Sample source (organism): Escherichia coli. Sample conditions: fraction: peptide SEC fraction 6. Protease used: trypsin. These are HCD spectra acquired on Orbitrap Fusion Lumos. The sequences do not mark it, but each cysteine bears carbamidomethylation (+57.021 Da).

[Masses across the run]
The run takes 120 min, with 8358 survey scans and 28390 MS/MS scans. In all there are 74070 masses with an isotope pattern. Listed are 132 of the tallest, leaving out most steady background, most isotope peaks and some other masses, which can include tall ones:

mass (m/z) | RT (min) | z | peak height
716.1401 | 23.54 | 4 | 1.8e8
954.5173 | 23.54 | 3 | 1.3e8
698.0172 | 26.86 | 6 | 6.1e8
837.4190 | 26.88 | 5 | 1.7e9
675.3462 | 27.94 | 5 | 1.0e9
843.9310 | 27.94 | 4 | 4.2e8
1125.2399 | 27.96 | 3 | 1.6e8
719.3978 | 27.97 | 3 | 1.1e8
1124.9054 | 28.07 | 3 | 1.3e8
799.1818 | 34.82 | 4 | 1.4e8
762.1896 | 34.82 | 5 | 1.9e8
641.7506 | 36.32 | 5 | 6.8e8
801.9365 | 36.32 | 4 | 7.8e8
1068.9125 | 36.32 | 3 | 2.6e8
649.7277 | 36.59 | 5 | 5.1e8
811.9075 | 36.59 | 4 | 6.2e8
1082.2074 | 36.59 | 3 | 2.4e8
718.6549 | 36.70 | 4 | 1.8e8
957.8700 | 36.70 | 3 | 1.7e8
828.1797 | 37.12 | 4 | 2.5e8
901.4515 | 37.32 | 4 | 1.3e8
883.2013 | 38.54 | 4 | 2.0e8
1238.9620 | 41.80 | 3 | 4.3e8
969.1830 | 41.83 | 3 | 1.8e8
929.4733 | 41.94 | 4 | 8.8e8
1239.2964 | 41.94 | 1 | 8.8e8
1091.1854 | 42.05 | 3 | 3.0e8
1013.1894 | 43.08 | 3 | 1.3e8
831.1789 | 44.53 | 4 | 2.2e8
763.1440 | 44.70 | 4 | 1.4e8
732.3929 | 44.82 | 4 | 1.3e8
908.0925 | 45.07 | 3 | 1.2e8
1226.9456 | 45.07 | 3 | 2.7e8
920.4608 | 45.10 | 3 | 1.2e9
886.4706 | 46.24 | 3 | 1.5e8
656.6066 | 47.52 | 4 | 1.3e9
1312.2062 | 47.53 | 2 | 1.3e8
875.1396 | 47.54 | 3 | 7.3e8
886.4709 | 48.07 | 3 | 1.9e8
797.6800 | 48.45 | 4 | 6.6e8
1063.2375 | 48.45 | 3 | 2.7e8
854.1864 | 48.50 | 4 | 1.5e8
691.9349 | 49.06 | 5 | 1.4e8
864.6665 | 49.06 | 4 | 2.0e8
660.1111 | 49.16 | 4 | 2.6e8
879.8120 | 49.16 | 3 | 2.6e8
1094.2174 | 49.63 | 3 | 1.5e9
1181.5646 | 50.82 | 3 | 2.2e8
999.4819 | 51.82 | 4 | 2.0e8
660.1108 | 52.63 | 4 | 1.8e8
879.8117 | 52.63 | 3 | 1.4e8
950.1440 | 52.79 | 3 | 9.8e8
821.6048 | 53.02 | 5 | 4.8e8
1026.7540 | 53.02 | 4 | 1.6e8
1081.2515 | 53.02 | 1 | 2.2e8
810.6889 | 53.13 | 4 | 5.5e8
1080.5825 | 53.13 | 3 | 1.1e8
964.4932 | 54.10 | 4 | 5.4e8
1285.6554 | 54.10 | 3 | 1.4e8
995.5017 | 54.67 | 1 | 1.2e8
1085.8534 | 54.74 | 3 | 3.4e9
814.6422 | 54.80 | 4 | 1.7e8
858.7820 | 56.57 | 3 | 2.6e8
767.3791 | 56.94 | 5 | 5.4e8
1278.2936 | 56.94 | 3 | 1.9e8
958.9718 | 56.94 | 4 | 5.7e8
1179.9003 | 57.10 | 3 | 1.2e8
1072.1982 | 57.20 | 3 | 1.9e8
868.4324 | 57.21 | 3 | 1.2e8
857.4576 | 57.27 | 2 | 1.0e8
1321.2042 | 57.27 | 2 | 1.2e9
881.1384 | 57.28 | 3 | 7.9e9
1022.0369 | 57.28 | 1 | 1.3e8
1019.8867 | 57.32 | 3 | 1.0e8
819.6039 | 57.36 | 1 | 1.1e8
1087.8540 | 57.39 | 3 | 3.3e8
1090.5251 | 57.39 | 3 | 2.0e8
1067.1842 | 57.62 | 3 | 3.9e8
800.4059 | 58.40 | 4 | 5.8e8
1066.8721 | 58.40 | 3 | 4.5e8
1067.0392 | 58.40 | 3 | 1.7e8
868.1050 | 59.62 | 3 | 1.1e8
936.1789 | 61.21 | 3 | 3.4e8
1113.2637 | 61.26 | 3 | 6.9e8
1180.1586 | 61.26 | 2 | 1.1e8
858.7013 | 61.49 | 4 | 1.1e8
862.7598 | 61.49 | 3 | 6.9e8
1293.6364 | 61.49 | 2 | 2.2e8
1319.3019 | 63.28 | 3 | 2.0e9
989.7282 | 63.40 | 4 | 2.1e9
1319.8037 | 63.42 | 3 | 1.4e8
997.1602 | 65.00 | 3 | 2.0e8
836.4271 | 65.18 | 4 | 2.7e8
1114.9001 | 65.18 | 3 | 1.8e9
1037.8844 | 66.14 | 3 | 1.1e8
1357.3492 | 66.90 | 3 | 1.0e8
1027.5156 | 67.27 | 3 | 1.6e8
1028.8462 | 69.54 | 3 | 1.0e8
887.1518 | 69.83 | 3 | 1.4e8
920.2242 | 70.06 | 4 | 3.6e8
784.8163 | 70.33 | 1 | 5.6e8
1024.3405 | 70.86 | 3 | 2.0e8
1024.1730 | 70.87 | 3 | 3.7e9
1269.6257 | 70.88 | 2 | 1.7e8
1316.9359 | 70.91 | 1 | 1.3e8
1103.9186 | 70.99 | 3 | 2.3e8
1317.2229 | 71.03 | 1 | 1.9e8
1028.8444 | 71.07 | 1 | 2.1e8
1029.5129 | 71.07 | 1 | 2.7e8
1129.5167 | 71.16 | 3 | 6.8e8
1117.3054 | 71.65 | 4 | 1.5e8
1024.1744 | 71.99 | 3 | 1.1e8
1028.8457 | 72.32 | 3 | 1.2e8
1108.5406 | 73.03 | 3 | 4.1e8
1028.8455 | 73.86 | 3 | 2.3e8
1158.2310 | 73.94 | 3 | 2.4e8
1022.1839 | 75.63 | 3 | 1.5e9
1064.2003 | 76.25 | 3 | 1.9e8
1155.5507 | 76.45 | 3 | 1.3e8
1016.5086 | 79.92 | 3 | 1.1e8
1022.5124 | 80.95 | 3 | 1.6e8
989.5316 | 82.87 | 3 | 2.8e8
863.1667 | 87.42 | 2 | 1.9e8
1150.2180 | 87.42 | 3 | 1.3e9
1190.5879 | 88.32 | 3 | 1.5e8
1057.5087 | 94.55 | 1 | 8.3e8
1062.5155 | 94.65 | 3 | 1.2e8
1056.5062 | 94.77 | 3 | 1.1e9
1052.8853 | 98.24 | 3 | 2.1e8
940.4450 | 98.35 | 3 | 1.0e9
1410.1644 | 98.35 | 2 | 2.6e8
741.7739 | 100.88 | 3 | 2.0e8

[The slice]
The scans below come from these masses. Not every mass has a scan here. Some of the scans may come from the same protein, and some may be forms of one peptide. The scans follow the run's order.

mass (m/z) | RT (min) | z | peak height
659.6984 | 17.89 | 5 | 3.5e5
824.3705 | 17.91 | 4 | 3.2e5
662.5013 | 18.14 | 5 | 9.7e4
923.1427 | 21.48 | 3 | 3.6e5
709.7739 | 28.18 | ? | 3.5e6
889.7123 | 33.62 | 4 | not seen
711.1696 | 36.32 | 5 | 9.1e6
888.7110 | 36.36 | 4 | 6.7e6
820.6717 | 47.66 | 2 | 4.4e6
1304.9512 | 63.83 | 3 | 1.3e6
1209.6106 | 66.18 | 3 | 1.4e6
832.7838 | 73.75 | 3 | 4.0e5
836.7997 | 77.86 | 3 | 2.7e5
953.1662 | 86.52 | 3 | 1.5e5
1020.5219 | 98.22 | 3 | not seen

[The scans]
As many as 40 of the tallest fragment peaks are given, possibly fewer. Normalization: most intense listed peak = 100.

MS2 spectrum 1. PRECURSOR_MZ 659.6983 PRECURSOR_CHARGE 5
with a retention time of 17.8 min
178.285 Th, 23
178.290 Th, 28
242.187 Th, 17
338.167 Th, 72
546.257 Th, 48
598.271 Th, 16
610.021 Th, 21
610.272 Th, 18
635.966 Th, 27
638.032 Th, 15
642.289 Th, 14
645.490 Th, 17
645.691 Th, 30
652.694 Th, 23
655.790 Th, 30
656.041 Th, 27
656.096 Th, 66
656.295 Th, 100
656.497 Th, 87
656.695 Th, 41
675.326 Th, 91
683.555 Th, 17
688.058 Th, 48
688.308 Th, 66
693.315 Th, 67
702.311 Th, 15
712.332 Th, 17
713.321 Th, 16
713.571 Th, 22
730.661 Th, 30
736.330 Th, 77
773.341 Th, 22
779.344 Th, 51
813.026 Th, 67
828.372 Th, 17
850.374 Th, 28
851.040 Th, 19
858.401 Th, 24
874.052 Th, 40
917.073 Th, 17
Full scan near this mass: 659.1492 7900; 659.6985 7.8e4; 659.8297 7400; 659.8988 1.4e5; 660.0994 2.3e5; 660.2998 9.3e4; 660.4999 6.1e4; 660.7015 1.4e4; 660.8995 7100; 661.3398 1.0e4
Putative peptide: APEFTPSQTEEGDLHYGHGEAGTHAPGMSQR, fairly confident, 90%
Protein: Hydrogenase maturation factor HypB (hypB, P0AAN3)
Fragment assignments: 338.167 y6(2+) | 546.257 b5 | 598.271 y17(3+) | 635.966 y18(3+) | 645.490 y30(5+) | 645.691 y30(5+)+i | 656.096 precursor-H2O(5+) | 656.295 precursor-NH3(5+) | 656.497 precursor-NH3(5+)+i | 656.695 precursor-NH3(5+)+2i | 675.326 y6 | 693.315 y20(3+) | 712.332 b7-H2O | 736.330 y21(3+) | 779.344 y22(3+) | 813.026 y23(3+) | 828.372 y16(2+) | 850.374 b24(3+) | 858.401 b8 | 874.052 b25(3+) | 917.073 y26(3+)

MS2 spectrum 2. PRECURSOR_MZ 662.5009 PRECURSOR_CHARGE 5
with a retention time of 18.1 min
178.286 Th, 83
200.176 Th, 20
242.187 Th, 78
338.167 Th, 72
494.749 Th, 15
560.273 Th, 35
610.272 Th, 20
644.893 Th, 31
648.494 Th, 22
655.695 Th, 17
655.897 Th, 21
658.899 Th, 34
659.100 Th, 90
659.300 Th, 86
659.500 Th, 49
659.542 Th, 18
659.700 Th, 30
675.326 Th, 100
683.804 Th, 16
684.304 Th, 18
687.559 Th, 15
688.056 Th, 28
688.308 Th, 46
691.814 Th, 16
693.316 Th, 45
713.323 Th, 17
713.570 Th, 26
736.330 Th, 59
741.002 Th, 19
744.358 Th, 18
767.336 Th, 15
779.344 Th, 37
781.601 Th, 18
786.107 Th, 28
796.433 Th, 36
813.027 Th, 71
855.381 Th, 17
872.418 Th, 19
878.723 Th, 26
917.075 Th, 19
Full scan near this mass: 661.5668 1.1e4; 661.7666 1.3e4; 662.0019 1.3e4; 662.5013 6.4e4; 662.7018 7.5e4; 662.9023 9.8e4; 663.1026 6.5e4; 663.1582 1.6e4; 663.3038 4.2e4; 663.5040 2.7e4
Putative peptide: APE(me)FTPSQTEEGDLHYGHGEAGTHAPGMSQR, doubtful, 35%
Protein: Hydrogenase maturation factor HypB (hypB, P0AAN3), if the peptide is right
Fragment assignments: 338.167 y6(2+) | 560.273 b5 | 658.899 precursor-H2O(5+) | 659.100 precursor-NH3(5+) | 659.300 precursor-NH3(5+)+i | 659.500 precursor-NH3(5+)+2i | 659.700 precursor-NH3(5+)+3i | 675.326 y6 | 693.316 y20(3+) | 736.330 y21(3+) | 744.358 b7 | 779.344 y22(3+) | 813.027 y23(3+) | 872.418 b8 | 878.723 b25(3+) | 917.075 y26(3+)

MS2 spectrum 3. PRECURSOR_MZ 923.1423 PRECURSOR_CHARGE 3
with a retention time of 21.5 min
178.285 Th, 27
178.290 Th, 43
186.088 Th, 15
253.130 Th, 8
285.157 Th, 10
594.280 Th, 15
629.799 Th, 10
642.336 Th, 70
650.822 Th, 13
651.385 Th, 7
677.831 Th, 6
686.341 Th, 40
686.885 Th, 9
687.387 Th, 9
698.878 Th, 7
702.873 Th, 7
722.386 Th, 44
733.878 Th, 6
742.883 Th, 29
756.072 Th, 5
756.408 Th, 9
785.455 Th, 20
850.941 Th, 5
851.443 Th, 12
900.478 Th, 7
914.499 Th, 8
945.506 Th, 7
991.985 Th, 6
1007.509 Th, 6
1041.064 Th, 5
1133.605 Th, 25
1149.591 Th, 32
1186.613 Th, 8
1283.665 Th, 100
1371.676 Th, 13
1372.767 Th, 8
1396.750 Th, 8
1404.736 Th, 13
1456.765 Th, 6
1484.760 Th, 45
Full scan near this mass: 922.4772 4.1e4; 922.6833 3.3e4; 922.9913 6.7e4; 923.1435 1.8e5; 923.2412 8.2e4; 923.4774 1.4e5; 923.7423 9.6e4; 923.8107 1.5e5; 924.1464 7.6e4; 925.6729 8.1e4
Putative peptide: LGNTRPCTTADLALPGSQEPAEVTLR, fairly confident, 90%
Protein: Anaerobic glycerol-3-phosphate dehydrogenase subunit A (glpA, P0A9C1)
Fragment assignments: 285.157 b3 | 594.280 b11(2+) | 642.336 y12(2+) | 650.822 b12(2+) | 677.831 b13-NH3(2+) | 686.341 b13(2+) | 698.878 y13(2+) | 733.878 b14-H2O(2+) | 742.883 b14(2+) | 785.455 y7 | 914.499 y8 | 991.985 b19(2+) | 1186.613 y11 | 1283.665 y12 | 1371.676 b13 | 1396.750 y13 | 1456.765 a14 | 1484.760 b14

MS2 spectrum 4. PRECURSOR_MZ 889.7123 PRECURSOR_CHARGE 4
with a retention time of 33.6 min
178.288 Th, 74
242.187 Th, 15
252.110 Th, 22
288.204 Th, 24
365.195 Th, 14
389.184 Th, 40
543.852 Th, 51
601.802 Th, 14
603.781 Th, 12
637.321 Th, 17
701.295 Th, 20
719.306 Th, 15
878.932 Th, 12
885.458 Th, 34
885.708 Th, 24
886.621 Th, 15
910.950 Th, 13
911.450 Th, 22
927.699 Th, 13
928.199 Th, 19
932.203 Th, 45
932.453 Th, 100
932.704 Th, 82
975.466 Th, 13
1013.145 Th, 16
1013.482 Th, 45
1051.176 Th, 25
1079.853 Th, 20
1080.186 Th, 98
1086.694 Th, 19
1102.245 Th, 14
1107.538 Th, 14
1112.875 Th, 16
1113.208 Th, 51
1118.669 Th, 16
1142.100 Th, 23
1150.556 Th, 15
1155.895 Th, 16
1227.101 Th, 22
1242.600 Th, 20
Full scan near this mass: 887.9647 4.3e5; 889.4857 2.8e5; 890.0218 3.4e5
Putative peptide: NHLTGETQALHAPVVVNAAGIW(kyn)GQHIAEYADLR, doubtful, 25%
Protein: Anaerobic glycerol-3-phosphate dehydrogenase subunit A (glpA, P0A9C1), if the peptide is right
Fragment assignments: 252.110 b2 | 288.204 y2 | 365.195 b3 | 601.802 b11(2+) | 885.458 precursor-NH3(4+) | 885.708 precursor-NH3(4+)+i | 1102.245 y31(3+) | 1142.100 y21(2+)

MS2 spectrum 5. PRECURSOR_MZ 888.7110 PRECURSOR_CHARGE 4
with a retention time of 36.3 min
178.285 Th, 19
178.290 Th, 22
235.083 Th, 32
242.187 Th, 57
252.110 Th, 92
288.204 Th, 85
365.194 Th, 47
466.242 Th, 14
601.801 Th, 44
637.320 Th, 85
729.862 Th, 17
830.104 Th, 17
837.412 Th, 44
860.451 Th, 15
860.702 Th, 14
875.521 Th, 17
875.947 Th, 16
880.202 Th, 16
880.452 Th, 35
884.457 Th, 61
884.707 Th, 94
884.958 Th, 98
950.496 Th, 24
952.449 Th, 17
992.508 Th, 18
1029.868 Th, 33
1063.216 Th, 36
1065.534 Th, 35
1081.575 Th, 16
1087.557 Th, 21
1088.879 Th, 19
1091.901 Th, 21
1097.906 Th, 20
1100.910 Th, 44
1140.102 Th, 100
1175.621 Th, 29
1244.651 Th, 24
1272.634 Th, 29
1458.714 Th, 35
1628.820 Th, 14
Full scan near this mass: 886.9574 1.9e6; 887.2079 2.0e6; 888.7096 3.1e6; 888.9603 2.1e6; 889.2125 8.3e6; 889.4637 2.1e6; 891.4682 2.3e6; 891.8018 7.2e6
Putative peptide: NHLTGETQALHAPVVVNAAGIWGQHIAEYADLR, confident, 99%
Protein: Anaerobic glycerol-3-phosphate dehydrogenase subunit A (glpA, P0A9C1)
Fragment assignments: 235.083 b2-NH3 | 252.110 b2 | 288.204 y2 | 365.194 b3 | 466.242 b4 | 601.801 b11(2+) | 729.862 y12(2+) | 837.412 y7 | 884.457 precursor-NH3(4+) | 884.707 precursor-NH3(4+)+i | 884.958 precursor-NH3(4+)+2i | 950.496 y8 | 952.449 b9 | 992.508 y18(2+) | 1063.216 y30(3+) | 1065.534 b10 | 1087.557 y9 | 1088.879 b31(3+) | 1100.910 y31(3+) | 1140.102 y21(2+) | 1175.621 y22(2+) | 1272.634 y11 | 1458.714 y12 | 1628.820 y14

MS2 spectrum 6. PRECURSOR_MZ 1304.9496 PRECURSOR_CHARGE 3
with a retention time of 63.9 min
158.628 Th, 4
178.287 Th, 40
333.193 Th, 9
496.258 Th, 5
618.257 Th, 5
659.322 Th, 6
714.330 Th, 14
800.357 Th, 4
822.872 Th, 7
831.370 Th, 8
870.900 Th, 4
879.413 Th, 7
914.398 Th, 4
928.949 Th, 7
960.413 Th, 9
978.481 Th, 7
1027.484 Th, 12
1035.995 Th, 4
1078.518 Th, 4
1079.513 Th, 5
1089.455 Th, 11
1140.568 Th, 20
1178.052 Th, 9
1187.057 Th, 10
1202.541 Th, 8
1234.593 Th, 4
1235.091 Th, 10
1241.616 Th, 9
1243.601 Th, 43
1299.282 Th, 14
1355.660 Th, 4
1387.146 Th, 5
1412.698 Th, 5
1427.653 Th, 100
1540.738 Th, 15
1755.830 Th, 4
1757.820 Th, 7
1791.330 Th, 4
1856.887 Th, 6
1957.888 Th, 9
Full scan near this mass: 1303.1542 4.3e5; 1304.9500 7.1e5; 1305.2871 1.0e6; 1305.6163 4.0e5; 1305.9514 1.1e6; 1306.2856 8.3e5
Putative peptide: GVDDRDAANLLTNCEIVVDSSQLPQLEEGDYYWK, confident, 99%
Protein: Ribosome maturation factor RimM (rimM, P0A7X8)
Fragment assignments: 333.193 y2 | 496.258 y3 | 659.322 y4 | 714.330 y11(2+) | 800.357 b8 | 822.872 b15(2+) | 831.370 y6 | 870.900 b16-NH3(2+) | 879.413 b16(2+) | 914.398 b9 | 928.949 b17(2+) | 960.413 y7 | 978.481 b18(2+) | 1027.484 b10 | 1035.995 b19(2+) | 1078.518 y18(2+) | 1079.513 b20(2+) | 1089.455 y8 | 1140.568 b11 | 1178.052 b22-H2O(2+) | 1187.057 b22(2+) | 1202.541 y9 | 1234.593 b23-H2O(2+) | 1235.091 b23-NH3(2+) | 1241.616 b12 | 1243.601 b23(2+) | 1299.282 precursor-NH3(3+) | 1355.660 b13 | 1387.146 y23(2+) | 1412.698 b26(2+) | 1427.653 y11 | 1540.738 y12 | 1755.830 y14 | 1757.820 b16 | 1856.887 b17 | 1957.888 y16

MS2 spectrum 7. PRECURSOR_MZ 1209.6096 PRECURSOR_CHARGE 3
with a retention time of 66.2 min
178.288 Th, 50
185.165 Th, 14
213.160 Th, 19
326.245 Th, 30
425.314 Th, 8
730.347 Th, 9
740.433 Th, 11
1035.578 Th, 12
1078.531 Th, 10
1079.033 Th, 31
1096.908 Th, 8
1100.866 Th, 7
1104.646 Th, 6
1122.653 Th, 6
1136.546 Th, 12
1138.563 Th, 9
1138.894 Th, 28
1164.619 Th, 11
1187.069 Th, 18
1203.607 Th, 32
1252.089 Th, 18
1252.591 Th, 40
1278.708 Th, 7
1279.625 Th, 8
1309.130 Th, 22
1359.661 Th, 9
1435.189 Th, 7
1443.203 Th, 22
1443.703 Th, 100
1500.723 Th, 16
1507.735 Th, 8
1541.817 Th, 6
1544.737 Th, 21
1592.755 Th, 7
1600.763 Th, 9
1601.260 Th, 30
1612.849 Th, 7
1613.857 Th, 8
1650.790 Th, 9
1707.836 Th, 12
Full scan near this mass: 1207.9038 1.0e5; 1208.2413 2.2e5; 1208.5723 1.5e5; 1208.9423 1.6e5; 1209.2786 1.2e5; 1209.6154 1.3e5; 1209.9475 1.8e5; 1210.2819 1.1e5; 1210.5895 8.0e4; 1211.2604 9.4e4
Putative peptide: unidentified

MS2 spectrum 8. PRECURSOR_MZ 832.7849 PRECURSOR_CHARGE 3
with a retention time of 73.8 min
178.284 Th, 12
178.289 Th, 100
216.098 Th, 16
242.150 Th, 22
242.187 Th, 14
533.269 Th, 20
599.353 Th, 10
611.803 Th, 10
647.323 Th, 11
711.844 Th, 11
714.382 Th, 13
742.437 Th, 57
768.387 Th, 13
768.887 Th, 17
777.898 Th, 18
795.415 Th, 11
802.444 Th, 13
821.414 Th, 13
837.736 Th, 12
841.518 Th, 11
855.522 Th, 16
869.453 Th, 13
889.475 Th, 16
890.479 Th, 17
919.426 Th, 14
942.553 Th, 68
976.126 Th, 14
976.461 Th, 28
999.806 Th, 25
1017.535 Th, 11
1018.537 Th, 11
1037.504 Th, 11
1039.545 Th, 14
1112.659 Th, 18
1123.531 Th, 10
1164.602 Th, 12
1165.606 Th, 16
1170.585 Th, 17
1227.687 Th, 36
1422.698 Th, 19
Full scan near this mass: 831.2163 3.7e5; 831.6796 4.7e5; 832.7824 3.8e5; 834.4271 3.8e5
Putative peptide: SKGNVIDPLDMVDGISLPELLE(me)K, doubtful, 20%; SKGNVIDPLDMVDGISLPE(me)LLEK, doubtful, 20%
Protein: Valine--tRNA ligase (valS, Q8XCB3), if the peptide is right
Fragment assignments for the leading candidate: 599.353 b6 | 714.382 b7 | 742.437 y6 | 768.887 b15-H2O(2+) | 777.898 b15(2+) | 821.414 b16(2+) | 855.522 y7 | 942.553 y8 | 1039.545 b10 | 1112.659 y10 | 1170.585 b11 | 1227.687 y11

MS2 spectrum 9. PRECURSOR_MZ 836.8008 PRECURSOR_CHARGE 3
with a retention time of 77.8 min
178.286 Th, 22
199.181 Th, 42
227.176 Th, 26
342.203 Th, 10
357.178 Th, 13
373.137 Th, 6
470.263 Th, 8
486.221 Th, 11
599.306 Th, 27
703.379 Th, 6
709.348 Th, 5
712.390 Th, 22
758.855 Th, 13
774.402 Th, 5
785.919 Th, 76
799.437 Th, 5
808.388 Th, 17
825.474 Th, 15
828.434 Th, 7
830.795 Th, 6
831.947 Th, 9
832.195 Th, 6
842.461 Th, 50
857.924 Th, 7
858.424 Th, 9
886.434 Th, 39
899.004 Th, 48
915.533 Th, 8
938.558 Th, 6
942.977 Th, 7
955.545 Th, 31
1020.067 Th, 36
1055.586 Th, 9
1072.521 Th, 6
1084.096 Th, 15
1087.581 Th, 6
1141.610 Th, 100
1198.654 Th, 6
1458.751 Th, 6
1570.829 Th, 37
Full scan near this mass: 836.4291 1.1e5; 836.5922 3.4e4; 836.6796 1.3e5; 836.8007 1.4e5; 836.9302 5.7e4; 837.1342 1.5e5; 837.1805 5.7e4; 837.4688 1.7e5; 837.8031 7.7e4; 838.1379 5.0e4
Putative peptide: IIDGAELLIPMAGLINKE(me)DELAR, doubtful, 15%; IIDGAELLIPMAGLINKEDE(me)LAR, doubtful, 15%; IIDGAELLIPMAGLINKED(me)ELAR, doubtful, 5%
Protein: Valine--tRNA ligase (valS, Q8XCB3), if the peptide is right
Fragment assignments for the leading candidate: 199.181 a2 | 227.176 b2 | 342.203 b3 | 357.178 internal-IDGA | 373.137 internal-DGAE | 470.263 b5 | 599.306 b6 | 712.390 b7 | 785.919 y14(2+) | 825.474 b8 | 830.795 precursor-H2O(3+) | 842.461 y15(2+) | 899.004 y16(2+) | 938.558 b9 | 955.545 y17(2+) | 1020.067 y18(2+) | 1055.586 y19(2+) | 1084.096 y20(2+) | 1141.610 y21(2+) | 1570.829 y14

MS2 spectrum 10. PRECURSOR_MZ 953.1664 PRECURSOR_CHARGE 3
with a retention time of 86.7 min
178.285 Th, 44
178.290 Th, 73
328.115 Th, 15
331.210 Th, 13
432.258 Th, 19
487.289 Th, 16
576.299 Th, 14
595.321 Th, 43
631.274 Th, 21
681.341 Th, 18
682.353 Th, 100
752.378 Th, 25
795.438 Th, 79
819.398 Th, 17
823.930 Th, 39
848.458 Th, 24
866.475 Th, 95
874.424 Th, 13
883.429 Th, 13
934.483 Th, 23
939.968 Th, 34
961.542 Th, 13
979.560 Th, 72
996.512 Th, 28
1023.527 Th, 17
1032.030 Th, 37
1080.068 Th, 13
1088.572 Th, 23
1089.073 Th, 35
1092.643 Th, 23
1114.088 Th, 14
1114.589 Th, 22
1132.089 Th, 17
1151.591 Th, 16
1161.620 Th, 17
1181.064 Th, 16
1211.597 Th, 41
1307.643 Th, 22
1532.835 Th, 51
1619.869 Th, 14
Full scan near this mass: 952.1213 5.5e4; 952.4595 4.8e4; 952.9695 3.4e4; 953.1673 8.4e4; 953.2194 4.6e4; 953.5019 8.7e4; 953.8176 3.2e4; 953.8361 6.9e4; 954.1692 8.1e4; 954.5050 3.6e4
Putative peptide: DMHALLATVQASSPDDLLLAISYTGVR, confident, 98%
Protein: Uncharacterized HTH-type transcriptional regulator YfhH (yfhH, P37767)
Fragment assignments: 328.115 internal-PDD | 331.210 y3 | 432.258 y4 | 576.299 b11(2+) | 595.321 y5 | 681.341 b6 | 682.353 y6 | 752.378 b7 | 795.438 y7 | 848.458 y8-H2O | 866.475 y8 | 874.424 b17-H2O(2+) | 883.429 b17(2+) | 934.483 b9-H2O | 939.968 b18(2+) | 961.542 y9-H2O | 979.560 y9 | 996.512 b19(2+) | 1032.030 b20(2+) | 1080.068 b21-NH3(2+) | 1088.572 b21(2+) | 1089.073 y21(2+) | 1092.643 y10 | 1132.089 b22(2+) | 1151.591 b11 | 1307.643 b13-H2O | 1532.835 y14 | 1619.869 y15

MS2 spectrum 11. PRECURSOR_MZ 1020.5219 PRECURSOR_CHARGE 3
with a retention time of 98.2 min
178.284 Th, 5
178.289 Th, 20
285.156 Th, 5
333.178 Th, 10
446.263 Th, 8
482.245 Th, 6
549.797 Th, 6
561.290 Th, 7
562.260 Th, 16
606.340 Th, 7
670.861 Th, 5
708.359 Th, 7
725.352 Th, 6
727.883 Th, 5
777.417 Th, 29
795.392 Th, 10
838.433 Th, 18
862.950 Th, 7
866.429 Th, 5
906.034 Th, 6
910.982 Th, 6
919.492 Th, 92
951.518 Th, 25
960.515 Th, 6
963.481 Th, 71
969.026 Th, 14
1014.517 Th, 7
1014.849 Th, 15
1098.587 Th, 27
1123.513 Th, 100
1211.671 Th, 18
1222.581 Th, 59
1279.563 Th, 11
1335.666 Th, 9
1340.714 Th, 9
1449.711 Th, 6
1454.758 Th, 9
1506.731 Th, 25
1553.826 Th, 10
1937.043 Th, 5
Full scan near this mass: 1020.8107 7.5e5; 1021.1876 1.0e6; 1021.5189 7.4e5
Putative peptide: LPLDDNGILFIENVGNLVCPASFDLGEK, fairly confident, 90%; PLLDDNGILFIENVGNLVCPASFDLGEK, doubtful, 10%
Protein: Hydrogenase maturation factor HypB (hypB, P0AAN3)
Fragment assignments for the leading candidate: 285.156 internal-NGI | 333.178 y3 | 446.263 y4 | 482.245 y9(2+) | 561.290 y5 | 562.260 y10(2+) | 708.359 y6 | 725.352 b7 | 795.392 y7 | 838.433 b8 | 866.429 y8 | 951.518 b9 | 963.481 y9 | 1014.517 precursor-H2O(3+) | 1014.849 precursor-NH3(3+) | 1098.587 b10 | 1123.513 y10 | 1211.671 b11 | 1222.581 y11 | 1335.666 y12 | 1340.714 b12 | 1449.711 y13 | 1454.758 b13 | 1506.731 y14 | 1553.826 b14 | 1937.043 b18

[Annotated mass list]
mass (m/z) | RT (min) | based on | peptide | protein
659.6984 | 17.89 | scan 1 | APEFTPSQTEEGDLHYGHGEAGTHAPGMSQR | hypB
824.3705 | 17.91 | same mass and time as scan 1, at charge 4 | APEFTPSQTEEGDLHYGHGEAGTHAPGMSQR | hypB
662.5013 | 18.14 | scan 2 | APE(me)FTPSQTEEGDLHYGHGEAGTHAPGMSQR (only a guess) | hypB, if the peptide is right
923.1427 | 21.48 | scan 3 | LGNTRPCTTADLALPGSQEPAEVTLR | glpA
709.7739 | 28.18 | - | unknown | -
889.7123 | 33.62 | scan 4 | NHLTGETQALHAPVVVNAAGIW(kyn)GQHIAEYADLR (only a guess) | glpA, if the peptide is right
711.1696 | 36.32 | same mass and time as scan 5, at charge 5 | NHLTGETQALHAPVVVNAAGIWGQHIAEYADLR | glpA
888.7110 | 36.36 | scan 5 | NHLTGETQALHAPVVVNAAGIWGQHIAEYADLR | glpA
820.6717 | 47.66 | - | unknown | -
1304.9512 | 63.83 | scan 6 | GVDDRDAANLLTNCEIVVDSSQLPQLEEGDYYWK | rimM
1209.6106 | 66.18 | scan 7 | unknown | -
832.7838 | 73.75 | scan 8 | SKGNVIDPLDMVDGISLPELLE(me)K (only a guess) | valS, if the peptide is right
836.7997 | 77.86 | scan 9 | IIDGAELLIPMAGLINKE(me)DELAR (only a guess) | valS, if the peptide is right
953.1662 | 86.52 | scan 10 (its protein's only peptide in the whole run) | DMHALLATVQASSPDDLLLAISYTGVR | yfhH (rests on one peptide)
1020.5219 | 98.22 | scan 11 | LPLDDNGILFIENVGNLVCPASFDLGEK | hypB

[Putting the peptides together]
- Scans 1 and 11: 2 peptides of Hydrogenase maturation factor HypB (hypB, P0AAN3). These scans cover residues 45-75 and 180-207 of its 290 residues. Scan 2 may belong here too.
- Scans 3 and 5: 2 peptides of Anaerobic glycerol-3-phosphate dehydrogenase subunit A (glpA, P0A9C1). These scans cover residues 191-223 and 373-398 of its 542 residues. Scan 4 may belong here too.